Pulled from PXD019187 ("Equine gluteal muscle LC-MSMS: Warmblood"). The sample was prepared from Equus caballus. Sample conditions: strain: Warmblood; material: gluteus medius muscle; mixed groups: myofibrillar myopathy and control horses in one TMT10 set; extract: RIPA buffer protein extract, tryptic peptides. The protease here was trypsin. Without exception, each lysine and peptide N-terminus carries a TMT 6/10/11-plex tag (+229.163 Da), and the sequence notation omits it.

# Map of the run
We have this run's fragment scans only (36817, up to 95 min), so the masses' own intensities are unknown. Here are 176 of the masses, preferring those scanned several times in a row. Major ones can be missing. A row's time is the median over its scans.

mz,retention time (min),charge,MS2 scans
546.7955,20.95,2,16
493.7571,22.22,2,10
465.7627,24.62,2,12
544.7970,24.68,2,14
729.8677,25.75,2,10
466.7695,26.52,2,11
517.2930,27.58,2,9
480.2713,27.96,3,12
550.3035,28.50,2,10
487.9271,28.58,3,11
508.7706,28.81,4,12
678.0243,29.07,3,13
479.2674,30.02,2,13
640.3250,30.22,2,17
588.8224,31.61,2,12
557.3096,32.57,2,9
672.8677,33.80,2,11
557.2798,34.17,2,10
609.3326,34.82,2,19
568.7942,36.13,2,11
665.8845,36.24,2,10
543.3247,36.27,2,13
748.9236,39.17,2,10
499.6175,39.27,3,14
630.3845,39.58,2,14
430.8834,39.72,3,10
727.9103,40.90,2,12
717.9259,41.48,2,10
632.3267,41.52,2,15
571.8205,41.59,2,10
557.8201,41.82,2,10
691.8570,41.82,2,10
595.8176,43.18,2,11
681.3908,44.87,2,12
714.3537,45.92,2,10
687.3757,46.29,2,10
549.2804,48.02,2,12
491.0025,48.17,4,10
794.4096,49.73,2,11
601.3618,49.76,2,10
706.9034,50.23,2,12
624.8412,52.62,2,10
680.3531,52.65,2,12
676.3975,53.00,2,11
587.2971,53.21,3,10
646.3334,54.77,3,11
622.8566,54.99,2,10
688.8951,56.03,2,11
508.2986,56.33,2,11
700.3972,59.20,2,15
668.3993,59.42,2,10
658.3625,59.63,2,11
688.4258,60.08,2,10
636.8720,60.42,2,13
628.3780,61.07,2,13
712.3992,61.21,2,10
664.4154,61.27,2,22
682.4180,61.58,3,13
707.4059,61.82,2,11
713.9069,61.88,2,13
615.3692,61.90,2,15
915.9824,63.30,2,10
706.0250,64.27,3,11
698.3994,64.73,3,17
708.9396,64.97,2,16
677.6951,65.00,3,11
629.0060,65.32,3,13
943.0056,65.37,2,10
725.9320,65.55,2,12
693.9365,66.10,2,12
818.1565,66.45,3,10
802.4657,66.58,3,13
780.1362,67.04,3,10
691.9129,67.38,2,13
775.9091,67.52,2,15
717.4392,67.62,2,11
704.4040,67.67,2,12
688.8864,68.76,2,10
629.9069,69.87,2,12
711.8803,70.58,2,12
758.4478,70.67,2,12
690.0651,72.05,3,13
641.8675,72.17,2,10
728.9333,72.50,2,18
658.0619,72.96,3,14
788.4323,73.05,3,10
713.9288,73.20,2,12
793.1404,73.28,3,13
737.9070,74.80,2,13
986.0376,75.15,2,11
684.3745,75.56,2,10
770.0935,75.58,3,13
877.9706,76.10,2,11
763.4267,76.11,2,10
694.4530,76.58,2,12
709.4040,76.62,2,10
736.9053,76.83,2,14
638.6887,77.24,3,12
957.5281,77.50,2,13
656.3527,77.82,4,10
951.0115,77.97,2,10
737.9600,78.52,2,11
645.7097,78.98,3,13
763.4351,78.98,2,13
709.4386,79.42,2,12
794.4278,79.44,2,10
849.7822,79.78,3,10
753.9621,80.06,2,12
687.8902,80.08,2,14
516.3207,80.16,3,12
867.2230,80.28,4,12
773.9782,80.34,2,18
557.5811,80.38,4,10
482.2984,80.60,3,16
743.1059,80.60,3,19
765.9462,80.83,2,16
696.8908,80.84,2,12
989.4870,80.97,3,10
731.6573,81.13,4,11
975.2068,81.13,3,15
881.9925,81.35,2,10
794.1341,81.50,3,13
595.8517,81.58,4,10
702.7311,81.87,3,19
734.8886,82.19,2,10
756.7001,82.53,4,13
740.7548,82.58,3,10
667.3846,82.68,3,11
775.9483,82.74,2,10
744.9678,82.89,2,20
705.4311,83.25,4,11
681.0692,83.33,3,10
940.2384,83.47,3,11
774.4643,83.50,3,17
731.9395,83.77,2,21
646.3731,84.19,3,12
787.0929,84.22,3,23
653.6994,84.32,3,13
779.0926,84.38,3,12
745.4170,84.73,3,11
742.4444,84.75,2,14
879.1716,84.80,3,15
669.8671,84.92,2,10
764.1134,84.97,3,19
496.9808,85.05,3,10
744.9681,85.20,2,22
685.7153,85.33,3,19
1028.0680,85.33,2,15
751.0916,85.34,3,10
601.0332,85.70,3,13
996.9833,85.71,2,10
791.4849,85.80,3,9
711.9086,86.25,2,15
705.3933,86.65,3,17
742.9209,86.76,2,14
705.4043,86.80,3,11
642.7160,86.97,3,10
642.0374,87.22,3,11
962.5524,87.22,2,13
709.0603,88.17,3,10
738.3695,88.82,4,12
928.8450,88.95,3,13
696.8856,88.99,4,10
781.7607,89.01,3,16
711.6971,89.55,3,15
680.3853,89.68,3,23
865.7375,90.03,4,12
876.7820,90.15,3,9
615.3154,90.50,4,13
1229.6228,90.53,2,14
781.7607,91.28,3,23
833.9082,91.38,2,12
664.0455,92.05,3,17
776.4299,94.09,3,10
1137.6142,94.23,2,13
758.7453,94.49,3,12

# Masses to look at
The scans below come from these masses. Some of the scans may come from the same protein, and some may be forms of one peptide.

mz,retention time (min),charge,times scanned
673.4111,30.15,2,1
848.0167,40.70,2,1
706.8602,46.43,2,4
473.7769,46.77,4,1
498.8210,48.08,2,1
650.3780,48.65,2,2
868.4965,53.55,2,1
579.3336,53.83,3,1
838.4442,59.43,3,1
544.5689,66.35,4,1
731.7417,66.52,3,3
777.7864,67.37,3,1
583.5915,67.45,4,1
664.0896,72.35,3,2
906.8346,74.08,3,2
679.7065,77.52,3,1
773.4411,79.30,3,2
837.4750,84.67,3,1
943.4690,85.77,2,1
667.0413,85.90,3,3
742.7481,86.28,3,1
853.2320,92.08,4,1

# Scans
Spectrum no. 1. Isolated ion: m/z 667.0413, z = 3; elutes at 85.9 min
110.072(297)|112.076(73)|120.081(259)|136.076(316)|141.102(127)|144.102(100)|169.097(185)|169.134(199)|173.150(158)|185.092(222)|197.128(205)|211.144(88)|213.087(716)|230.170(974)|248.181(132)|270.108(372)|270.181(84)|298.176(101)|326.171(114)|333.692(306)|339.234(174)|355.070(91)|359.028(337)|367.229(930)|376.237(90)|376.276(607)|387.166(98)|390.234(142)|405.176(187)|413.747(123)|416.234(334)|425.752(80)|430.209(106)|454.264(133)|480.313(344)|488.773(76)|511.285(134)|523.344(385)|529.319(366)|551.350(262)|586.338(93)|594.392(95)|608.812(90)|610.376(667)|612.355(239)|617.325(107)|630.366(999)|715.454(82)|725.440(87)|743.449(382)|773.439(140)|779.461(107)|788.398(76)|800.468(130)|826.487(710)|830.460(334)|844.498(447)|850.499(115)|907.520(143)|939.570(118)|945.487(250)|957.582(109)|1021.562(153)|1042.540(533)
Assigned peaks:
| m/z | ion |
|---|---|
| 120.081 | imm(F) |
| 136.076 | imm(Y) |
| 185.092 | int PD-CO |
| 211.144 | int LP |
| 213.087 | int PD |
| 230.170 | intact tag |
| 270.108 | int PDG |
| 326.171 | int LPD |
| 376.276 | y1+ |
| 416.234 | b2+ |
| 523.344 | y2+ |
| 529.319 | b3+ |
| 610.376 | y3+ |
| 612.355 | b4-H2O+ |
| 630.366 | b4+ |
| 715.454 | a5+ |
| 725.440 | b5-H2O+ |
| 743.449 | b5+ |
| 773.439 | y4+ |
| 826.487 | b6-H2O+ |
| 830.460 | y5+ |
| 844.498 | b6+ |
| 939.570 | b7-H2O+ |
| 945.487 | y6+ |
| 957.582 | b7+ |
| 1042.540 | y7+ |
What it could be:
* ADLTITLPDGYSFK | 99%

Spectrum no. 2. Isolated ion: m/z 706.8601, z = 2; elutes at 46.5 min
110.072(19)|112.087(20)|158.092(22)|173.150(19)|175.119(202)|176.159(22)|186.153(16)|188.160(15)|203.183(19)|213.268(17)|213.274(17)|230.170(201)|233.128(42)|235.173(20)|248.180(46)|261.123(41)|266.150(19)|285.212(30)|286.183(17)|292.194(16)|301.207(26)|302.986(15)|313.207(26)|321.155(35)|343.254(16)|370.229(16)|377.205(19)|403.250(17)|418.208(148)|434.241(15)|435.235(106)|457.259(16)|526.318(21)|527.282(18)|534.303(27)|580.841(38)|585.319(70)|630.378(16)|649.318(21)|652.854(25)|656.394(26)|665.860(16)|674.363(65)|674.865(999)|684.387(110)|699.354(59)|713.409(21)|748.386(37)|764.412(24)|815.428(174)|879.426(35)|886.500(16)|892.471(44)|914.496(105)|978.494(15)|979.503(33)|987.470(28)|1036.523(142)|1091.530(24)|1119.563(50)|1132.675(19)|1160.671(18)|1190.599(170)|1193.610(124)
Assigned peaks:
| m/z | ion |
|---|---|
| 112.087 | imm(R-NH3) |
| 158.092 | y1-NH3+ |
| 175.119 | y1+ |
| 230.170 | intact tag |
| 321.155 | y2-NH3+ |
| 370.229 | b2-CH4SO+ |
| 377.205 | b1+ |
| 418.208 | y3-NH3+ |
| 435.235 | y3+ |
| 457.259 | b3-CH4SO+ |
| 534.303 | y4+ |
| 585.319 | b4-CH4SO+ |
| 649.318 | b4+ |
| 674.865 | parent-CH4SO++ |
| 684.387 | b5-CH4SO+ |
| 748.386 | b5+ |
| 764.412 | y6+ |
| 815.428 | b6-CH4SO+ |
| 879.426 | b6+ |
| 892.471 | y7+ |
| 914.496 | b7-CH4SO+ |
| 978.494 | b7+ |
| 979.503 | y8+ |
| 1036.523 | y9+ |
What it could be:
* M(+15.99)GSQVMVPYR | 99%

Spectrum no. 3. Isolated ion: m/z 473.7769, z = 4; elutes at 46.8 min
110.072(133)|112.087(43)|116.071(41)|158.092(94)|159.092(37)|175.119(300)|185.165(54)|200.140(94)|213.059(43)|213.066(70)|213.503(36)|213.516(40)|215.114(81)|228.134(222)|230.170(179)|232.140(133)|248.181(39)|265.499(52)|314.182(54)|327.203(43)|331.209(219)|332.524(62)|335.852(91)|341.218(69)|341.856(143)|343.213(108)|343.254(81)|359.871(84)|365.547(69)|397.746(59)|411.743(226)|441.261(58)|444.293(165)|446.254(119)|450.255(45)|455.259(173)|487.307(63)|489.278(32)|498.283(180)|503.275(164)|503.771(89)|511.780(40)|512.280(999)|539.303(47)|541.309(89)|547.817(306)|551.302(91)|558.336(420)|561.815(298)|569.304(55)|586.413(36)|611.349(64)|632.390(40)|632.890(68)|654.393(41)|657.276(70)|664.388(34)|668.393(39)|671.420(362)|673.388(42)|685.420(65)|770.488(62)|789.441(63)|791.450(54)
Assigned peaks:
| m/z | ion |
|---|---|
| 110.072 | imm(H) |
| 112.087 | imm(R-NH3) |
| 158.092 | y1-NH3+ |
| 175.119 | y1+ |
| 200.140 | int IN-CO |
| 215.114 | y2-NH3+ |
| 228.134 | int IN |
| 230.170 | intact tag |
| 232.140 | y2+ |
| 314.182 | y3-NH3+ |
| 327.203 | int VIN |
| 331.209 | y3+ |
| 341.218 | int INL |
| 341.856 | b7+++ |
| 343.213 | b4++ |
| 411.743 | b5++ |
| 444.293 | y4+ |
| 446.254 | y12+++ |
| 455.259 | b6++ |
| 503.275 | b7-H2O++ |
| 503.771 | b7-NH3++ |
| 512.280 | b7++ |
| 541.309 | y5-NH3+ |
| 558.336 | y5+ |
| 561.815 | b8++ |
| 611.349 | b9++ |
| 654.393 | y6-NH3+ |
| 668.393 | b4-NH3+ |
| 671.420 | y6+ |
| 685.420 | b4+ |
| 770.488 | y7+ |
What it could be:
* RAVEHSNVVINLVGR | 99%

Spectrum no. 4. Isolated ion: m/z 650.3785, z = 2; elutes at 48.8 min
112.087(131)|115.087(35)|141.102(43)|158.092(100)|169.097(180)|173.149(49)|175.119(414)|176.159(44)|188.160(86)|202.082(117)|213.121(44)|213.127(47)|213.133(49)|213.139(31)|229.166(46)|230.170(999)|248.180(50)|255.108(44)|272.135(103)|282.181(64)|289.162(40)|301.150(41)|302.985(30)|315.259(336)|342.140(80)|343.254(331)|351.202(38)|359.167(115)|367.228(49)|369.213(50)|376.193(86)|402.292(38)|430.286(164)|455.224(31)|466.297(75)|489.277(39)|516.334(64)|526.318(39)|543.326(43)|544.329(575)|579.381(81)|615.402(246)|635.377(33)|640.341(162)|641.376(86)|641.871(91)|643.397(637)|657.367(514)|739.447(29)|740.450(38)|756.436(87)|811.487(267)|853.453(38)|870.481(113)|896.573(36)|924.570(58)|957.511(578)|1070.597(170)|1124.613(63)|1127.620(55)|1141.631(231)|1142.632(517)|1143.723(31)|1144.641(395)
Assigned peaks:
| m/z | ion |
|---|---|
| 112.087 | imm(R-NH3) |
| 141.102 | int PA-CO |
| 158.092 | y1-NH3+ |
| 169.097 | int PA |
| 175.119 | y1+ |
| 202.082 | int SN |
| 230.170 | intact tag |
| 272.135 | y2-NH3+ |
| 282.181 | int PAI |
| 289.162 | y2+ |
| 301.150 | int SNV |
| 315.259 | a1+ |
| 343.254 | b1+ |
| 359.167 | y3-NH3+ |
| 369.213 | int PAIS |
| 376.193 | y3+ |
| 402.292 | a2+ |
| 430.286 | b2+ |
| 489.277 | y4+ |
| 516.334 | a3+ |
| 526.318 | b3-H2O+ |
| 544.329 | b3+ |
| 615.402 | a4+ |
| 640.341 | y6-NH3+ |
| 641.376 | parent-H2O++ |
| 641.871 | parent-NH3++ |
| 643.397 | b4+ |
| 657.367 | y6+ |
| 740.450 | b5+ |
| 756.436 | y7+ |
| 811.487 | b6+ |
| 853.453 | y8-NH3+ |
| 870.481 | y8+ |
| 896.573 | a7+ |
| 924.570 | b7+ |
| 957.511 | y9+ |
What it could be:
* ISNVPAISNR | 99%

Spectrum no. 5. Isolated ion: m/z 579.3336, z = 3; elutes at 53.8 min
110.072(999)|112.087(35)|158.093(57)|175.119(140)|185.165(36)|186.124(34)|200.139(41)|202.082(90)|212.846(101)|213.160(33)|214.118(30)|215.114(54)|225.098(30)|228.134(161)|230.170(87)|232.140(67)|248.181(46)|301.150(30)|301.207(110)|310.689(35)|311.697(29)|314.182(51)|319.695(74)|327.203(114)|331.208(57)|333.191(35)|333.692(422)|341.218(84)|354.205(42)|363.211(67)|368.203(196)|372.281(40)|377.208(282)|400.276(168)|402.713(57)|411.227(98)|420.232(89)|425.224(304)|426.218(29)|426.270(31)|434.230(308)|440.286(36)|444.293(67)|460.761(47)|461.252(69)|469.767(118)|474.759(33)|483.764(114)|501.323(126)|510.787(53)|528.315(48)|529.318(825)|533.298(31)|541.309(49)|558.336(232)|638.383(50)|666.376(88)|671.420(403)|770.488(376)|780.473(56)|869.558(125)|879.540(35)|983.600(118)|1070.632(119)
Compared with scan 3, this peptide measures about 156.10 Da lighter. Shared peaks include that scan's y1+, y2+, y3+, y4+, y5+, y6+ and y7+. Shifted by that mass, divided by the ion's charge: scan 3's b4+ to 529.318 (b3+ here), b5++ to 333.692 (b4++ here), b6++ to 377.208 (b5++ here), b7++ to 434.230 (b6++ here), b8++ to 483.764 (b7++ here).
Assigned peaks:
| m/z | ion |
|---|---|
| 110.072 | imm(H) |
| 112.087 | imm(R-NH3) |
| 158.093 | y1-NH3+ |
| 175.119 | y1+ |
| 185.165 | int VI-CO |
| 186.124 | int NV-CO |
| 200.139 | int IN-CO |
| 202.082 | int SN |
| 213.160 | int VI |
| 214.118 | int NV |
| 215.114 | y2-NH3+ |
| 225.098 | int HS |
| 228.134 | int IN |
| 230.170 | intact tag |
| 232.140 | y2+ |
| 301.150 | int SNV |
| 301.207 | b1+ |
| 314.182 | y3-NH3+ |
| 327.203 | int VIN |
| 331.208 | y3+ |
| 333.692 | b4++ |
| 341.218 | int INL |
| 368.203 | b5-H2O++ |
| 372.281 | a2+ |
| 377.208 | b5++ |
| 400.276 | b2+ |
| 425.224 | b6-H2O++ |
| 426.270 | int NVVI |
| 434.230 | b6++ |
| 440.286 | int VINL |
| 444.293 | y4+ |
| 474.759 | b7-H2O++ |
| 483.764 | b7++ |
| 501.323 | a3+ |
| 529.318 | b3+ |
| 533.298 | b8++ |
| 541.309 | y5-NH3+ |
| 558.336 | y5+ |
| 638.383 | a4+ |
| 666.376 | b4+ |
| 671.420 | y6+ |
| 770.488 | y7+ |
| 869.558 | y8+ |
| 983.600 | y9+ |
| 1070.632 | y10+ |
What it could be:
* AVEHSNVVINLVGR | 99%

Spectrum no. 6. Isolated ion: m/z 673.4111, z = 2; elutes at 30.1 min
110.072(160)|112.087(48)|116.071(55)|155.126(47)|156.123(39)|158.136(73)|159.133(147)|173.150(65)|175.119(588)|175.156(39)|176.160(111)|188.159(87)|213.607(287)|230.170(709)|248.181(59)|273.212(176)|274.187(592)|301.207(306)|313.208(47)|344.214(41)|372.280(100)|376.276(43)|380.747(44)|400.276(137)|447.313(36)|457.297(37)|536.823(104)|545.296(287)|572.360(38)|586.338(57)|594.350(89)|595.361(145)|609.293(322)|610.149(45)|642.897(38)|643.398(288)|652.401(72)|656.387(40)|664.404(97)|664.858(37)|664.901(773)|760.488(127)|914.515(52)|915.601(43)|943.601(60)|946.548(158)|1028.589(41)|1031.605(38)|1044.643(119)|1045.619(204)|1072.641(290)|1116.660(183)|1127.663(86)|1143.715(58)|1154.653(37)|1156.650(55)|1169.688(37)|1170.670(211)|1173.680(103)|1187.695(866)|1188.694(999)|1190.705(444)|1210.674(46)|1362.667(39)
Assigned peaks:
| m/z | ion |
|---|---|
| 112.087 | imm(R-NH3) |
| 175.119 | y1+ |
| 230.170 | intact tag |
| 273.212 | a1+ |
| 274.187 | y2+ |
| 301.207 | b1+ |
| 372.280 | a2+ |
| 380.747 | y4++ |
| 400.276 | b2+ |
| 457.297 | b3+ |
| 536.823 | b6++ |
| 586.338 | b4+ |
| 643.398 | int VGEK |
| 664.404 | parent-H2O++ |
| 664.901 | parent-NH3++ |
| 760.488 | y4+ |
| 915.601 | a5+ |
| 943.601 | b5+ |
| 946.548 | y6+ |
| 1028.589 | y7-NH3+ |
| 1044.643 | a6+ |
| 1045.619 | y7+ |
| 1072.641 | b6+ |
What it could be:
* AVGEKEVR | 99%

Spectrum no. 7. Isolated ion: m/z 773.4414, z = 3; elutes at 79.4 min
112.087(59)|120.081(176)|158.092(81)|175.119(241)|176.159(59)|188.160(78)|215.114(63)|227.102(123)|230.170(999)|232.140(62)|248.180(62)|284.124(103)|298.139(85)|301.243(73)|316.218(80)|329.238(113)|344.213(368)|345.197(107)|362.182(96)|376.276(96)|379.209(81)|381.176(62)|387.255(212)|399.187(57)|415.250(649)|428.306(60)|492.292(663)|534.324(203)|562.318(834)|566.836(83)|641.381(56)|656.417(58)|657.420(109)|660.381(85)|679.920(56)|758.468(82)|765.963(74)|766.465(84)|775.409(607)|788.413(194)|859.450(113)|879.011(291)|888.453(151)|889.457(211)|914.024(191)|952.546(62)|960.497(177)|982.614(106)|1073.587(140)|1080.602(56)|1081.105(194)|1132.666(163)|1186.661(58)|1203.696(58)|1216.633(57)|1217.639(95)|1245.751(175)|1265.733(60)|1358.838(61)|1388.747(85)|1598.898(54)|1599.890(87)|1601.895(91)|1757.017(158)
Assigned peaks:
| m/z | ion |
|---|---|
| 112.087 | imm(R-NH3) |
| 120.081 | imm(F) |
| 158.092 | y1-NH3+ |
| 175.119 | y1+ |
| 215.114 | y2-NH3+ |
| 227.102 | int PE |
| 230.170 | intact tag |
| 232.140 | y2+ |
| 284.124 | int PAD |
| 298.139 | int PEA |
| 316.218 | a1+ |
| 344.213 | b1+ |
| 362.182 | y3-NH3+ |
| 379.209 | y3+ |
| 387.255 | a2+ |
| 399.187 | int PEAT |
| 415.250 | b2+ |
| 492.292 | y4+ |
| 534.324 | a3+ |
| 562.318 | b3+ |
| 566.836 | y8++ |
| 641.381 | int KPAD |
| 679.920 | y10++ |
| 765.963 | y12++ |
| 766.465 | y12++ isotope |
| 775.409 | y7+ |
| 788.413 | b5+ |
| 859.450 | b6+ |
| 879.011 | y14++ |
| 914.024 | b13++ |
| 952.546 | y15++ |
| 960.497 | b7+ |
| 1073.587 | b8+ |
| 1132.666 | y8+ |
| 1186.661 | b9+ |
| 1245.751 | y9+ |
| 1358.838 | y10+ |
| 1757.017 | y14+ |
What it could be:
* NAFPEATIIKPADIFGR | 99%

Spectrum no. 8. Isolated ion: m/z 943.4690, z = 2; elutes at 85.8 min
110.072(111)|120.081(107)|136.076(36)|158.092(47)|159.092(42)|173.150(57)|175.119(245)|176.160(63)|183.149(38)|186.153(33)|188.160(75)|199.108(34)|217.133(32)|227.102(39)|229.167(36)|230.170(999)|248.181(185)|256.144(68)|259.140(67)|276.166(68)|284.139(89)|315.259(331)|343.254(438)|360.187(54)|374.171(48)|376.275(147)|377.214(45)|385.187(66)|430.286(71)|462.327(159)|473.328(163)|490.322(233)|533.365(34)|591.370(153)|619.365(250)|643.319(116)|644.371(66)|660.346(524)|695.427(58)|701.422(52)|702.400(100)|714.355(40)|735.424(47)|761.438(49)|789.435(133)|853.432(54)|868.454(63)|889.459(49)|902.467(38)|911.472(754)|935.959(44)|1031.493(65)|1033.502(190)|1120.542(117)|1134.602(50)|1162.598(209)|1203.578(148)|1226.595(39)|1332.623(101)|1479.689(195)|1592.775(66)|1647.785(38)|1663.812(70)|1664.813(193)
Assigned peaks:
| m/z | ion |
|---|---|
| 120.081 | imm(F) |
| 158.092 | y1-NH3+ |
| 159.092 | imm(W) |
| 175.119 | y1+ |
| 199.108 | int EP-CO |
| 227.102 | int EP |
| 230.170 | intact tag |
| 256.144 | int PW-CO |
| 259.140 | y2-NH3+ |
| 276.166 | y2+ |
| 284.139 | int PW |
| 315.259 | a1+ |
| 343.254 | b1+ |
| 360.187 | y3-NH3+ |
| 374.171 | int PFE |
| 377.214 | y3+ |
| 385.187 | int PWT |
| 462.327 | a2+ |
| 490.322 | b2+ |
| 591.370 | a3+ |
| 619.365 | b3+ |
| 643.319 | y5-NH3+ |
| 660.346 | y5+ |
| 702.400 | b4-CH4SO+ |
| 789.435 | b5-CH4SO+ |
| 853.432 | b5+ |
| 911.472 | parent-CH4SO++ |
| 1033.502 | y8+ |
| 1120.542 | y9+ |
| 1162.598 | b8-CH4SO+ |
| 1203.578 | y10-CH4SO+ |
| 1226.595 | b8+ |
| 1332.623 | y11-CH4SO+ |
| 1479.689 | y12-CH4SO+ |
| 1592.775 | b11-H2O+ |
What it could be:
* LFEM(+15.99)SPFEPWTTR | 99%

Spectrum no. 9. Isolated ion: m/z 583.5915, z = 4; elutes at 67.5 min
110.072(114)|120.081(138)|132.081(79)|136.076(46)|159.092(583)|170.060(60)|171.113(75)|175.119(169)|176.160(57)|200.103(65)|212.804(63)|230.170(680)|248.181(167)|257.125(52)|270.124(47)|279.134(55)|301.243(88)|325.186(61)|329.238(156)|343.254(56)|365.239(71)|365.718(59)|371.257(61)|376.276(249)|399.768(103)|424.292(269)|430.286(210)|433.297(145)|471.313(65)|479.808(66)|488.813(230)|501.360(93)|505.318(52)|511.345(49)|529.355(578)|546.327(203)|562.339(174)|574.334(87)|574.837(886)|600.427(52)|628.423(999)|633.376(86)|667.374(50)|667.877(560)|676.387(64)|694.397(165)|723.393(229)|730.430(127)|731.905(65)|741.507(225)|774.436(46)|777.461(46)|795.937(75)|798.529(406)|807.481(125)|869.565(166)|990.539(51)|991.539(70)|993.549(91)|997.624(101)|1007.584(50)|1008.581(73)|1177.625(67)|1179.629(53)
Assigned peaks:
| m/z | ion |
|---|---|
| 159.092 | imm(W) |
| 171.113 | int LG |
| 200.103 | int AQ |
| 230.170 | intact tag |
| 257.125 | int GAQ |
| 301.243 | a1+ |
| 329.238 | b1+ |
| 376.276 | y1+ |
| 424.292 | y4++ |
| 430.286 | b2+ |
| 433.297 | y2+ |
| 479.808 | y5-H2O++ |
| 488.813 | y5++ |
| 501.360 | a3+ |
| 511.345 | b3-H2O+ |
| 529.355 | b3+ |
| 546.327 | y6++ |
| 574.837 | y7++ |
| 600.427 | a4+ |
| 628.423 | b4+ |
| 667.877 | y8++ |
| 723.393 | y9-NH3++ |
| 731.905 | y9++ |
| 741.507 | b5+ |
| 795.937 | y11++ |
| 798.529 | b6+ |
| 869.565 | b7+ |
| 993.549 | y15-NH3++ |
| 997.624 | b8+ |
What it could be:
* VTVVLGAQWGDEGKGK | 99%
Likely also present: YSLTLVNPAGEK/3 at m/z 584.00, with y2+ 505.318, y3+ 562.339, y4+ 633.376, b4+ 694.397, y5+ 730.430, b5+ 807.481

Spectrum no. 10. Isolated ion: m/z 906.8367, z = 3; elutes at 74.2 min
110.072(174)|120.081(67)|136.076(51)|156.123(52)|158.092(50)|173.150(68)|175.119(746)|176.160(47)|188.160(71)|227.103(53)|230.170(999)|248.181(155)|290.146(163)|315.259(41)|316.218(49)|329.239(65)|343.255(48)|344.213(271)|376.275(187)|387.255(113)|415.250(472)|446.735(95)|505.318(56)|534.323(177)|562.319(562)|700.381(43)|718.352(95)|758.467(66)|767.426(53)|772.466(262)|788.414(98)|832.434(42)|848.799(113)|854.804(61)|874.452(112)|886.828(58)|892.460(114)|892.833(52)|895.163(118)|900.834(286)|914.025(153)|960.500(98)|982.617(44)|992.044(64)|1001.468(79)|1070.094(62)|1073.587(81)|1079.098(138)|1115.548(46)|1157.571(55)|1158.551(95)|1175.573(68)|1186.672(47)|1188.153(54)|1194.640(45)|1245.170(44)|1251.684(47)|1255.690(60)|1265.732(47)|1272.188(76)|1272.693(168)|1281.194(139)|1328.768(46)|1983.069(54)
Against scan 7, this peptide measures about 400.19 Da heavier. Recurring here: scan 7's b2+, b3+, b5+, b7+, b8+, b9+, b13++ and y1+. Shifted by that mass, divided by the ion's charge: scan 7's y4+ to 892.460 (y7+ here), y7+ to 1175.573 (y10+ here), y14++ to 1079.098 (y17++ here).
Assigned peaks:
| m/z | ion |
|---|---|
| 120.081 | imm(F) |
| 158.092 | y1-NH3+ |
| 175.119 | y1+ |
| 227.103 | int PE |
| 230.170 | intact tag |
| 290.146 | y2+ |
| 316.218 | a1+ |
| 344.213 | b1+ |
| 387.255 | a2+ |
| 415.250 | b2+ |
| 446.735 | y7++ |
| 534.323 | a3+ |
| 562.319 | b3+ |
| 772.466 | b10++ |
| 788.414 | b5+ |
| 874.452 | y7-H2O+ |
| 892.460 | y7+ |
| 900.834 | parent-H2O+++ |
| 914.025 | b13++ |
| 960.500 | b7+ |
| 1070.094 | y17-H2O++ |
| 1073.587 | b8+ |
| 1079.098 | y17++ |
| 1157.571 | y10-H2O+ |
| 1158.551 | y10-NH3+ |
| 1175.573 | y10+ |
| 1186.672 | b9+ |
| 1188.153 | y19++ |
| 1272.693 | b19++ |
What it could be:
* NAFPEATIIKPADIFGREDR | 99%

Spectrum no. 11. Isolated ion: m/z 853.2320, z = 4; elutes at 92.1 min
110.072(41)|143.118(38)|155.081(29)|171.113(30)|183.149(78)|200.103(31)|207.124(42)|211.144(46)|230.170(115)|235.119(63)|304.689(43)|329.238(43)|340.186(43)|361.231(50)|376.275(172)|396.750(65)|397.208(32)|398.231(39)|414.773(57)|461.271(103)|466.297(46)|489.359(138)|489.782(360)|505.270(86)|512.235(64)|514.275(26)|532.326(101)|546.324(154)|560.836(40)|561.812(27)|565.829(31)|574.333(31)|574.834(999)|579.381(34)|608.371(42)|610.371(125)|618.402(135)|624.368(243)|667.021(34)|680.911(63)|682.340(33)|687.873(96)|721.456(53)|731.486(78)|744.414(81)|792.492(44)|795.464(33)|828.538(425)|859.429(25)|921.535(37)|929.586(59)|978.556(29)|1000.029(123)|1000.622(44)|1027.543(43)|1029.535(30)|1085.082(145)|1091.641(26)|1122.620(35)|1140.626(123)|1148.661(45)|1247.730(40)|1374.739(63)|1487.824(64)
Assigned peaks:
| m/z | ion |
|---|---|
| 110.072 | imm(H) |
| 143.118 | int GL-CO |
| 155.081 | int PG |
| 171.113 | int GL |
| 183.149 | int LP-CO |
| 200.103 | int QA |
| 207.124 | int PH-CO |
| 211.144 | int LP |
| 230.170 | intact tag |
| 235.119 | int PH |
| 329.238 | b1+ |
| 340.186 | int PLE |
| 376.275 | y1+ |
| 397.208 | int PGLE |
| 398.231 | b5++ |
| 414.773 | y5++ |
| 466.297 | b2+ |
| 489.359 | y2+ |
| 505.270 | b7-H2O++ |
| 512.235 | int PGLED |
| 514.275 | b7++ |
| 561.812 | b8-H2O++ |
| 579.381 | b3+ |
| 618.402 | y3+ |
| 667.021 | b16+++ |
| 687.873 | b10++ |
| 731.486 | y4+ |
| 744.414 | b11++ |
| 828.538 | y5+ |
| 929.586 | y6+ |
| 1000.029 | b16++ |
| 1000.622 | y7+ |
| 1027.543 | b7+ |
| 1085.082 | b18++ |
| 1122.620 | b8-H2O+ |
| 1140.626 | b8+ |
| 1374.739 | b10+ |
| 1487.824 | b11+ |
What it could be:
* VHITDMTLPHLPGLEDLGIQATPLELK | 99%

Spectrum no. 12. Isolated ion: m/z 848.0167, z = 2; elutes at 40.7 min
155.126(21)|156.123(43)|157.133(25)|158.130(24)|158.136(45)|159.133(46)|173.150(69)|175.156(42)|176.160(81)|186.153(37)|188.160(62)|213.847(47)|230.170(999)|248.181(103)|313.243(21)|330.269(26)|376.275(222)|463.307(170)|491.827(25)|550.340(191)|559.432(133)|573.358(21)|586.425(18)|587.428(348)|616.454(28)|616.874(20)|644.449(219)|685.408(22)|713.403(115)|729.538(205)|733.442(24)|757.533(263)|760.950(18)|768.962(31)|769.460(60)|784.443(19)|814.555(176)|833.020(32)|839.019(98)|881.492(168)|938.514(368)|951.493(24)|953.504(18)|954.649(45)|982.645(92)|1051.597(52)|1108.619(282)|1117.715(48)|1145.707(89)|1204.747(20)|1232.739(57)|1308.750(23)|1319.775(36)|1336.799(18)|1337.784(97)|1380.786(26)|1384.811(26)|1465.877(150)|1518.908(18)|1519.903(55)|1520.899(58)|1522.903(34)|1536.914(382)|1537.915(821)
Assigned peaks:
| m/z | ion |
|---|---|
| 230.170 | intact tag |
| 376.275 | y1+ |
| 463.307 | y2+ |
| 491.827 | b6++ |
| 550.340 | y3+ |
| 559.432 | a1+ |
| 573.358 | b7++ |
| 587.428 | b1+ |
| 616.454 | a2+ |
| 616.874 | b8++ |
| 644.449 | b2+ |
| 713.403 | y4+ |
| 729.538 | a3+ |
| 757.533 | b3+ |
| 784.443 | y5+ |
| 814.555 | b4+ |
| 839.019 | parent-H2O++ |
| 881.492 | y6+ |
| 938.514 | y7+ |
| 954.649 | a6+ |
| 982.645 | b6+ |
| 1051.597 | y8+ |
| 1108.619 | y9+ |
| 1117.715 | a7+ |
| 1145.707 | b7+ |
| 1204.747 | a8+ |
| 1232.739 | b8+ |
| 1319.775 | b9+ |
What it could be:
* KGIGPAYSSK | 99%

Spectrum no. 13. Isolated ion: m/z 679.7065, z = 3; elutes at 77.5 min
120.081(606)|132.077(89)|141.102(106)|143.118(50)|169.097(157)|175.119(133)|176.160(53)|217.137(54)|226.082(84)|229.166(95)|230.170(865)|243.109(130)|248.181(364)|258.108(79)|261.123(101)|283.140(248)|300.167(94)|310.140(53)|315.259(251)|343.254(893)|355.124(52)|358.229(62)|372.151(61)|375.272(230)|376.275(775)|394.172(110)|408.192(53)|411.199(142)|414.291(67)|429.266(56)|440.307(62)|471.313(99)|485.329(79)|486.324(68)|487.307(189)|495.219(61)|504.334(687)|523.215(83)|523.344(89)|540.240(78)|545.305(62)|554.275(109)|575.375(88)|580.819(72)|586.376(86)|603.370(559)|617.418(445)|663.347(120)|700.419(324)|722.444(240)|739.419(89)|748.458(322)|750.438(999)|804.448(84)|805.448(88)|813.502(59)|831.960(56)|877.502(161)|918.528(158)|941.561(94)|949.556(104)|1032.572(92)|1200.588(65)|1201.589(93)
Assigned peaks:
| m/z | ion |
|---|---|
| 120.081 | imm(F) |
| 141.102 | int PA-CO |
| 169.097 | int PA |
| 230.170 | intact tag |
| 243.109 | int NQ |
| 258.108 | int QE |
| 261.123 | int PY |
| 283.140 | int PAN |
| 315.259 | a1+ |
| 343.254 | b1+ |
| 372.151 | int NQE |
| 376.275 | y1+ |
| 408.192 | int PYF |
| 411.199 | int PANQ |
| 440.307 | b2+ |
| 486.324 | y2-H2O+ |
| 487.307 | y2-NH3+ |
| 504.334 | y2+ |
| 540.240 | int PANQE |
| 575.375 | a3+ |
| 603.370 | b3+ |
| 617.418 | y3+ |
| 722.444 | a4+ |
| 748.458 | y4+ |
| 750.438 | b4+ |
| 877.502 | y5+ |
| 918.528 | b6+ |
| 1032.572 | b7+ |
What it could be:
* IPYFPANQEMLQK | 99%

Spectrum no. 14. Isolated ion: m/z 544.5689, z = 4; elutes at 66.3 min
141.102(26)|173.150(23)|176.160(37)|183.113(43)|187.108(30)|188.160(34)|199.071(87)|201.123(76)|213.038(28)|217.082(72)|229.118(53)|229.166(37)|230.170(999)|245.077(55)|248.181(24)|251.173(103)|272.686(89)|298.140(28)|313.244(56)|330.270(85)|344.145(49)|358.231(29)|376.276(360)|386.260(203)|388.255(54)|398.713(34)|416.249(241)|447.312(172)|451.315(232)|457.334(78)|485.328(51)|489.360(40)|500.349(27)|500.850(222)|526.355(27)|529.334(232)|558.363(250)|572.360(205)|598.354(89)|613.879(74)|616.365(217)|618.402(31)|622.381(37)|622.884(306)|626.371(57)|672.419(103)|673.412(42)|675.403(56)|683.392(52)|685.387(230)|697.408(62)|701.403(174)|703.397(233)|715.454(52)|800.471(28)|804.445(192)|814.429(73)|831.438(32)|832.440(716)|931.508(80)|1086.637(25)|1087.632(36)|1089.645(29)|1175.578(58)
Assigned peaks:
| m/z | ion |
|---|---|
| 183.113 | int LS-H2O |
| 199.071 | int SE-H2O |
| 201.123 | int LS |
| 217.082 | int SE |
| 229.118 | int EV |
| 230.170 | intact tag |
| 245.077 | int ED |
| 272.686 | y3++ |
| 344.145 | int VED |
| 376.276 | y1+ |
| 388.255 | a1+ |
| 416.249 | b1+ |
| 447.312 | y2+ |
| 451.315 | y4++ |
| 457.334 | int VK |
| 500.850 | y5++ |
| 526.355 | y3-H2O+ |
| 529.334 | b2+ |
| 558.363 | y6++ |
| 572.360 | int DVK |
| 598.354 | b3-H2O+ |
| 613.879 | y7-H2O++ |
| 616.365 | b3+ |
| 622.884 | y7++ |
| 672.419 | y8++ |
| 675.403 | a4+ |
| 685.387 | b4-H2O+ |
| 701.403 | int EDVK |
| 703.397 | b4+ |
| 804.445 | a5+ |
| 814.429 | b5-H2O+ |
| 832.440 | b5+ |
| 931.508 | b6+ |
| 1175.578 | b8+ |
What it could be:
* WLSSEVEDVKPAK | 99%

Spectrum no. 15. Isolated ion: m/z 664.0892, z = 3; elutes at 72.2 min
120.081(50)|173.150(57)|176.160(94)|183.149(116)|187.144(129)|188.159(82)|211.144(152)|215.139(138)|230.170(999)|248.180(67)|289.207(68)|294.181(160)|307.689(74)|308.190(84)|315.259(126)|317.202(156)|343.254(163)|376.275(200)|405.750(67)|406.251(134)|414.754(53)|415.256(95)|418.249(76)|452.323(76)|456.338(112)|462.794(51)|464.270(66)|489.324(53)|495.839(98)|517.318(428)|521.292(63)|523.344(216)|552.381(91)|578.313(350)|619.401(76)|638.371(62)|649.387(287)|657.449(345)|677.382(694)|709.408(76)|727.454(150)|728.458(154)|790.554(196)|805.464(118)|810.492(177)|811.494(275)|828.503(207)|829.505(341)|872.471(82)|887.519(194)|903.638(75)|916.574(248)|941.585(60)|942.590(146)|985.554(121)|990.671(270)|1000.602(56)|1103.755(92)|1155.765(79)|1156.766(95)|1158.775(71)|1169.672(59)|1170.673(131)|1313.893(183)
Assigned peaks:
| m/z | ion |
|---|---|
| 120.081 | imm(F) |
| 230.170 | intact tag |
| 289.207 | a1+ |
| 317.202 | b1+ |
| 376.275 | y1+ |
| 452.323 | y4++ |
| 464.270 | b2+ |
| 495.839 | y5++ |
| 521.292 | b3+ |
| 552.381 | y6++ |
| 578.313 | b4+ |
| 649.387 | a5+ |
| 657.449 | y8++ |
| 677.382 | b5+ |
| 790.554 | y3+ |
| 887.519 | b7+ |
| 903.638 | y4+ |
| 990.671 | y5+ |
| 1000.602 | b8+ |
| 1103.755 | y6+ |
| 1313.893 | y8+ |
What it could be:
* SFGGVPLISLGKK | 99%
Likely also present: ILYADFK/2 at m/z 664.40, with b2+ 456.338, y2+ 523.344, b3+ 619.401, y3+ 638.371, y4+ 709.408, b5+ 805.464, y5+ 872.471, y6+ 985.554

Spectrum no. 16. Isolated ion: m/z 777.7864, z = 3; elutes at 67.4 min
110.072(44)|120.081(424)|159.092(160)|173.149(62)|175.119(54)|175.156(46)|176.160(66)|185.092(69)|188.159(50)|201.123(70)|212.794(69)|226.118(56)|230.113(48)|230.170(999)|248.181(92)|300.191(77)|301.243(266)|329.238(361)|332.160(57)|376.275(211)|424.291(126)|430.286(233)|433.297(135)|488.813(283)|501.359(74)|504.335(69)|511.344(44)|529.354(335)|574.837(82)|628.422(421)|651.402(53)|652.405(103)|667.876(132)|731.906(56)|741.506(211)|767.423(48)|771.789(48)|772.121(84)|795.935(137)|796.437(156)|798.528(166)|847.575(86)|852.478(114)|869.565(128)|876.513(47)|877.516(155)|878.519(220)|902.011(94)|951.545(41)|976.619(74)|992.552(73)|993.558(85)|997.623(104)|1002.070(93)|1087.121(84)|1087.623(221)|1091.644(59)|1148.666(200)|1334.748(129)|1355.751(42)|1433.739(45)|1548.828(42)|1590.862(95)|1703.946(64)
Same neutral mass as scan 9, in a different charge state and at about the same time. Recurring here: that scan's y1+, y2+, y4++, y5++, y7++, y8++, y9++ and y11++.
Assigned peaks:
| m/z | ion |
|---|---|
| 159.092 | imm(W) |
| 201.123 | int TV |
| 230.170 | intact tag |
| 300.191 | int TVV |
| 301.243 | a1+ |
| 329.238 | b1+ |
| 376.275 | y1+ |
| 424.291 | y4++ |
| 430.286 | b2+ |
| 433.297 | y2+ |
| 488.813 | y5++ |
| 501.359 | a3+ |
| 511.344 | b3-H2O+ |
| 529.354 | b3+ |
| 574.837 | y7++ |
| 628.422 | b4+ |
| 667.876 | y8++ |
| 731.906 | y9++ |
| 741.506 | b5+ |
| 767.423 | y10++ |
| 771.789 | parent-H2O+++ |
| 772.121 | parent-NH3+++ |
| 795.935 | y11++ |
| 796.437 | y11++ isotope |
| 798.528 | b6+ |
| 847.575 | y4+ |
| 852.478 | y12++ |
| 869.565 | b7+ |
| 902.011 | y13++ |
| 951.545 | y14++ |
| 976.619 | y5+ |
| 993.558 | y15-NH3++ |
| 997.623 | b8+ |
| 1002.070 | y15++ |
| 1091.644 | y6+ |
| 1148.666 | y7+ |
| 1334.748 | y8+ |
| 1355.751 | b11+ |
| 1590.862 | y11+ |
| 1703.946 | y12+ |
What it could be:
* VTVVLGAQWGDEGKGK | 99%

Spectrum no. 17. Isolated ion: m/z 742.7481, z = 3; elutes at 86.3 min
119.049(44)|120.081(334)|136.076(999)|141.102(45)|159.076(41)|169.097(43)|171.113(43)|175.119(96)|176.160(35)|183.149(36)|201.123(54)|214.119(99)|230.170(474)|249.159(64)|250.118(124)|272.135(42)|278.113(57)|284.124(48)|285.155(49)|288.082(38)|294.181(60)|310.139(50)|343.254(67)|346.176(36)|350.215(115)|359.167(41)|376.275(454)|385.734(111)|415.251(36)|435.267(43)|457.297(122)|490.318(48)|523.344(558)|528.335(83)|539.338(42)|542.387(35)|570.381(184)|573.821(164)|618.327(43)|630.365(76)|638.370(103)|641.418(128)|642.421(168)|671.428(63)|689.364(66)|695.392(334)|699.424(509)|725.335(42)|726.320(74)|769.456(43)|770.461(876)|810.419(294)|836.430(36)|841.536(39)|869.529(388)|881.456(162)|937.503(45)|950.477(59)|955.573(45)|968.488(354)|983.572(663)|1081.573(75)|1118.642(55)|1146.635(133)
Assigned peaks:
| m/z | ion |
|---|---|
| 120.081 | imm(F) |
| 136.076 | imm(Y) |
| 159.076 | int SA |
| 171.113 | int AV |
| 201.123 | int LS |
| 214.119 | int VN |
| 230.170 | intact tag |
| 250.118 | int NY-CO |
| 278.113 | int NY |
| 285.155 | int AVN |
| 343.254 | b1+ |
| 376.275 | y1+ |
| 457.297 | b2+ |
| 523.344 | y2+ |
| 542.387 | a3+ |
| 570.381 | b3+ |
| 638.370 | y3+ |
| 671.428 | a4+ |
| 695.392 | y4+ |
| 699.424 | b4+ |
| 770.461 | b5+ |
| 841.536 | a6+ |
| 869.529 | b6+ |
| 950.477 | y7-NH3+ |
| 955.573 | a7+ |
| 983.572 | b7+ |
| 1118.642 | a8+ |
| 1146.635 | b8+ |
What it could be:
* LNLEAVNYLSANGDFK | 90%

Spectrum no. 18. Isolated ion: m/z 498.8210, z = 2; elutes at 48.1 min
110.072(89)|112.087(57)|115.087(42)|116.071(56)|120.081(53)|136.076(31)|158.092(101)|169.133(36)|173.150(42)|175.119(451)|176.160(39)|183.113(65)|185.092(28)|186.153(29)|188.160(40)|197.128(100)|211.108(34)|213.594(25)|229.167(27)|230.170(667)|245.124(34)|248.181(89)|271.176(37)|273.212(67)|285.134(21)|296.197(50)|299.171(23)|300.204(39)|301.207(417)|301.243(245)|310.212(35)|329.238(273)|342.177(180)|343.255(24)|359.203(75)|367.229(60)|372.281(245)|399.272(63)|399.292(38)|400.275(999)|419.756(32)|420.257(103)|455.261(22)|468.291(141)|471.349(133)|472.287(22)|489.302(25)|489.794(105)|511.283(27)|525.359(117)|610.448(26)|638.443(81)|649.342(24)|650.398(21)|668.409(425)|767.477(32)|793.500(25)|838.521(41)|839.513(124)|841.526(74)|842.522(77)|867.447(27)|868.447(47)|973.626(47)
Assigned peaks:
| m/z | ion |
|---|---|
| 112.087 | imm(R-NH3) |
| 158.092 | y1-NH3+ |
| 175.119 | y1+ |
| 230.170 | intact tag |
| 245.124 | y2-NH3+ |
| 301.243 | a1+ |
| 310.212 | int PVI |
| 329.238 | b1+ |
| 342.177 | y3-NH3+ |
| 359.203 | y3+ |
| 455.261 | y4-NH3+ |
| 472.287 | y4+ |
| 525.359 | b3+ |
| 610.448 | a4+ |
| 638.443 | b4+ |
| 650.398 | y6-H2O+ |
| 668.409 | y6+ |
What it could be:
* VPVIPSR | 99%

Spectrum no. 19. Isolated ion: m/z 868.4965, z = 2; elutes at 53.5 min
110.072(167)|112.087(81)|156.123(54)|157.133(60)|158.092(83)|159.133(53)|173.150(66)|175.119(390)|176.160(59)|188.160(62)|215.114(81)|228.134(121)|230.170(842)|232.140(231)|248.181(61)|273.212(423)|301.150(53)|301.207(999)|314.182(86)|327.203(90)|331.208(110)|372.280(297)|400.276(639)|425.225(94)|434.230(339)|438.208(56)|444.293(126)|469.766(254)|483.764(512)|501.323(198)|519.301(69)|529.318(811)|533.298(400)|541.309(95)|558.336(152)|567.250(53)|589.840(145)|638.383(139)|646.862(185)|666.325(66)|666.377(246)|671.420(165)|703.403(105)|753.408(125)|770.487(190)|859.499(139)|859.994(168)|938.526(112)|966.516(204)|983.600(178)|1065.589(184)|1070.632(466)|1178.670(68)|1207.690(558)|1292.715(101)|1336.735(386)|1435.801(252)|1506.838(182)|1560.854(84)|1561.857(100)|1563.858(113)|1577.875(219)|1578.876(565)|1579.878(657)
Same neutral mass as scan 5, at another charge and at about the same time. Shared peaks include scan 5's y2+, y3+, y4+, y5+, y6+, y7+, y9+ and y10+.
Assigned peaks:
| m/z | ion |
|---|---|
| 110.072 | imm(H) |
| 112.087 | imm(R-NH3) |
| 158.092 | y1-NH3+ |
| 175.119 | y1+ |
| 215.114 | y2-NH3+ |
| 228.134 | int IN |
| 230.170 | intact tag |
| 232.140 | y2+ |
| 273.212 | a1+ |
| 301.150 | int SNV |
| 301.207 | b1+ |
| 314.182 | y3-NH3+ |
| 327.203 | int VIN |
| 331.208 | y3+ |
| 372.280 | a2+ |
| 400.276 | b2+ |
| 438.208 | int HSNV |
| 444.293 | y4+ |
| 483.764 | b7++ |
| 501.323 | a3+ |
| 529.318 | b3+ |
| 533.298 | b8++ |
| 541.309 | y5-NH3+ |
| 558.336 | y5+ |
| 589.840 | b9++ |
| 638.383 | a4+ |
| 646.862 | b10++ |
| 666.377 | b4+ |
| 671.420 | y6+ |
| 703.403 | b11++ |
| 753.408 | b5+ |
| 770.487 | y7+ |
| 859.499 | parent-H2O++ |
| 859.994 | parent-NH3++ |
| 938.526 | a7+ |
| 966.516 | b7+ |
| 983.600 | y9+ |
| 1065.589 | b8+ |
| 1070.632 | y10+ |
| 1178.670 | b9+ |
| 1207.690 | y11+ |
| 1292.715 | b10+ |
| 1336.735 | y12+ |
| 1435.801 | y13+ |
What it could be:
* AVEHSNVVINLVGR | 99%

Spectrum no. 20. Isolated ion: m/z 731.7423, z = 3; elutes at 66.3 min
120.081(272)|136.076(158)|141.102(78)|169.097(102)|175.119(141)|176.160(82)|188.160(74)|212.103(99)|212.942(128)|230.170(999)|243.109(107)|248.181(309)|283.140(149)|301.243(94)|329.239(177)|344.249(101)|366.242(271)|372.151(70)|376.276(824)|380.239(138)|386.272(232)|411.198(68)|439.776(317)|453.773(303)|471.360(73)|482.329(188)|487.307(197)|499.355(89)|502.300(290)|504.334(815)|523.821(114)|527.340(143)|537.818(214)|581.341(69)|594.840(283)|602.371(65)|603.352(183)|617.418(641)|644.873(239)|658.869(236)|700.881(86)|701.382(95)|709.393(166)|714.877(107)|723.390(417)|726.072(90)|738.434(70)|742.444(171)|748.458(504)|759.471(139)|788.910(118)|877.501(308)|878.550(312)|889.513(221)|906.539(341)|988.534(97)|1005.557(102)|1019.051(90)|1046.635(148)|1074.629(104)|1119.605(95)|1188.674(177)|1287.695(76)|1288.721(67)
Relative to scan 13, this peptide measures about 156.11 Da heavier. Recurring here: scan 13's y1+, y2+, y3+, y4+ and y5+. Moved by the same mass: that scan's b1+ to 499.355 (b2+ here), b3+ to 759.471 (b4+ here), b4+ to 906.539 (b5+ here), b6+ to 1074.629 (b7+ here), b7+ to 1188.674 (b8+ here).
Assigned peaks:
| m/z | ion |
|---|---|
| 120.081 | imm(F) |
| 136.076 | imm(Y) |
| 141.102 | int PA-CO |
| 169.097 | int PA |
| 230.170 | intact tag |
| 243.109 | int NQ |
| 283.140 | int PAN |
| 372.151 | int NQE |
| 376.276 | y1+ |
| 380.239 | b4++ |
| 386.272 | b1+ |
| 411.198 | int PANQ |
| 453.773 | b5++ |
| 471.360 | a2+ |
| 482.329 | b2-NH3+ |
| 487.307 | y2-NH3+ |
| 499.355 | b2+ |
| 502.300 | b6++ |
| 504.334 | y2+ |
| 537.818 | b7++ |
| 594.840 | b8++ |
| 617.418 | y3+ |
| 658.869 | b9++ |
| 714.877 | b10-NH3++ |
| 723.390 | b10++ |
| 726.072 | parent-NH3+++ |
| 742.444 | b4-NH3+ |
| 748.458 | y4+ |
| 759.471 | b4+ |
| 788.910 | b11++ |
| 877.501 | y5+ |
| 878.550 | a5+ |
| 889.513 | b5-NH3+ |
| 906.539 | b5+ |
| 988.534 | y6-NH3+ |
| 1005.557 | y6+ |
| 1046.635 | a7+ |
| 1074.629 | b7+ |
| 1119.605 | y7+ |
| 1188.674 | b8+ |
| 1287.695 | y9+ |
What it could be:
* RIPYFPANQEMLQK | 99%

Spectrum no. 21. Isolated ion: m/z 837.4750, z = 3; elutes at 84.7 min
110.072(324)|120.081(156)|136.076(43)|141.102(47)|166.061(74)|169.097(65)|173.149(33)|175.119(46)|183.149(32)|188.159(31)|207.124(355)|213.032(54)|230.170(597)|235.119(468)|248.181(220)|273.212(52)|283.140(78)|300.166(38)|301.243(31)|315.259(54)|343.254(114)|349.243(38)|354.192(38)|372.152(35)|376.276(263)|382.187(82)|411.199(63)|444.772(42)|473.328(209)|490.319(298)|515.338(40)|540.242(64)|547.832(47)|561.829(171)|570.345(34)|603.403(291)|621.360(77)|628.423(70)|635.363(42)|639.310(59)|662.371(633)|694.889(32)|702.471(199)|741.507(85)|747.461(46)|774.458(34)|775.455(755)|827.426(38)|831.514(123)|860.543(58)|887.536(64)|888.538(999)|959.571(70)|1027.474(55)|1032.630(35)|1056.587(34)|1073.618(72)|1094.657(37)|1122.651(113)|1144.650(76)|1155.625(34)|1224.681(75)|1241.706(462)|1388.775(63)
Assigned peaks:
| m/z | ion |
|---|---|
| 110.072 | imm(H) |
| 120.081 | imm(F) |
| 141.102 | int PA-CO |
| 169.097 | int PA |
| 207.124 | int PH-CO |
| 230.170 | intact tag |
| 235.119 | int PH |
| 283.140 | int PAN |
| 315.259 | a1+ |
| 343.254 | b1+ |
| 372.152 | int NQE |
| 376.276 | y1+ |
| 382.187 | int PHF |
| 411.199 | int PANQ |
| 490.319 | b2+ |
| 540.242 | int PANQE |
| 561.829 | b8++ |
| 603.403 | y3+ |
| 621.360 | y9++ |
| 635.363 | b9++ |
| 639.310 | int PANQEV |
| 662.371 | b4+ |
| 694.889 | y10++ |
| 702.471 | y4+ |
| 747.461 | a5+ |
| 775.455 | b5+ |
| 831.514 | y5+ |
| 860.543 | a6+ |
| 888.538 | b6+ |
| 959.571 | y6+ |
| 1056.587 | y7-NH3+ |
| 1073.618 | y7+ |
| 1094.657 | a8+ |
| 1122.651 | b8+ |
| 1144.650 | y8+ |
| 1224.681 | y9-NH3+ |
| 1241.706 | y9+ |
| 1388.775 | y10+ |
What it could be:
* LFGDIIPHFPANQEVLNK | 99%

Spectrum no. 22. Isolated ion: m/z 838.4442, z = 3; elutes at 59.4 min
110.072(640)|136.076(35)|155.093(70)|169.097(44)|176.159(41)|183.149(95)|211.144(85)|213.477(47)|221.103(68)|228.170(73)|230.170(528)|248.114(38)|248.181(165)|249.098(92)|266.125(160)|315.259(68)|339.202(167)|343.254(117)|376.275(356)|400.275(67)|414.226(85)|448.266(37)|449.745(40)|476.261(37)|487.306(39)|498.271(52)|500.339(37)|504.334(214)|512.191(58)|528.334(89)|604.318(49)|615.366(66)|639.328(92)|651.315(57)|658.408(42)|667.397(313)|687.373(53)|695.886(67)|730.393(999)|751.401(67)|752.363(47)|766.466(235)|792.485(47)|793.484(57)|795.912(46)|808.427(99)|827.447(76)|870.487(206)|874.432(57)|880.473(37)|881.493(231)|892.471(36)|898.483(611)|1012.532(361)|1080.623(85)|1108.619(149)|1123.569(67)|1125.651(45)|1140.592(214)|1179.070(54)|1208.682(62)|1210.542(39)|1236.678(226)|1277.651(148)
Assigned peaks:
| m/z | ion |
|---|---|
| 110.072 | imm(H) |
| 136.076 | imm(Y) |
| 169.097 | int PA |
| 183.149 | int PL-CO |
| 211.144 | int PL |
| 230.170 | intact tag |
| 266.125 | int QH |
| 315.259 | a1+ |
| 339.202 | int PLQ |
| 343.254 | b1+ |
| 376.275 | y1+ |
| 400.275 | b2+ |
| 476.261 | int PLQH |
| 487.306 | y2-NH3+ |
| 500.339 | a3+ |
| 504.334 | y2+ |
| 512.191 | int HQMD |
| 528.334 | b3+ |
| 604.318 | int PLQHQ |
| 615.366 | b4+ |
| 639.328 | y8++ |
| 667.397 | y3+ |
| 687.373 | b11++ |
| 730.393 | b5+ |
| 751.401 | b12++ |
| 766.466 | y4+ |
| 808.427 | y11++ |
| 827.447 | b6+ |
| 870.487 | a7+ |
| 874.432 | b14++ |
| 880.473 | b7-H2O+ |
| 881.493 | y5+ |
| 892.471 | y13++ |
| 898.483 | b7+ |
| 1012.532 | y6+ |
| 1080.623 | a9+ |
| 1108.619 | b9+ |
| 1123.569 | y7-NH3+ |
| 1140.592 | y7+ |
| 1208.682 | a10+ |
| 1236.678 | b10+ |
| 1277.651 | y8+ |
What it could be:
* LGQSDPAPLQHQMDVYQK | 99%

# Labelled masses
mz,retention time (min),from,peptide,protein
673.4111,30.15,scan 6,AVGEKEVR,NDUFA9
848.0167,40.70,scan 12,KGIGPAYSSK,ADSS1
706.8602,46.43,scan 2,M(+15.99)GSQVMVPYR,NDUFA9
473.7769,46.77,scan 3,RAVEHSNVVINLVGR,NDUFA9
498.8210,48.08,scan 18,VPVIPSR,PRELP
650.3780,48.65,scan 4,ISNVPAISNR,PRELP
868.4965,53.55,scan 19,AVEHSNVVINLVGR,NDUFA9
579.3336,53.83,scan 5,AVEHSNVVINLVGR,NDUFA9
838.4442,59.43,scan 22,LGQSDPAPLQHQMDVYQK,TKT
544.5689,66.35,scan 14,WLSSEVEDVKPAK,NDUFA9
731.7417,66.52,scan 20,RIPYFPANQEMLQK,ADSS1
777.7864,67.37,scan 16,VTVVLGAQWGDEGKGK,ADSS1
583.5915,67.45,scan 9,VTVVLGAQWGDEGKGK,ADSS1
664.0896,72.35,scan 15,SFGGVPLISLGKK,NDUFA9
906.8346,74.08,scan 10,NAFPEATIIKPADIFGREDR,NDUFA9
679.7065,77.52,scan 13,IPYFPANQEMLQK,ADSS1
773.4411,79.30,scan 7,NAFPEATIIKPADIFGR,NDUFA9
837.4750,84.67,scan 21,LFGDIIPHFPANQEVLNK,a variant or close relative of ADSS1
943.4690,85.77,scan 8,LFEM(+15.99)SPFEPWTTR,NDUFA9
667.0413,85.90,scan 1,ADLTITLPDGYSFK,Galectin (A0A9L0STW5)
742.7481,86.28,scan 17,LNLEAVNYLSANGDFK,Galectin (A0A9L0STW5)
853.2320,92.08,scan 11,VHITDMTLPHLPGLEDLGIQATPLELK,NDUFA9

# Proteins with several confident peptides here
- Scans 1 and 17: 2 peptides of Galectin (A0A9L0STW5). These scans cover residues 182-195 and 200-215 of its 222 residues.
- Scans 2, 3, 5, 6, 7, 8, 10, 11, 14, 15 and 19: 10 peptides of NADH dehydrogenase [ubiquinone] 1 alpha subcomplex subunit 9, mitochondrial (NDUFA9, A0A9L0TKG6). These scans cover residues 92-101, 134-148, 201-228, 238-250, 320-332, 338-364 and 377-389 of its 393 residues.
- Scans 4 and 18: 2 peptides of Proline and arginine rich end leucine rich repeat protein (PRELP, A0A5F5PMQ1). These scans cover residues 116-122 and 322-331 of its 401 residues.
- Scans 9, 12, 13, 16, 20 and 21: 5 peptides of Adenylosuccinate synthetase isozyme 1 (ADSS1, A0A3Q2GSI4) or of its close relatives.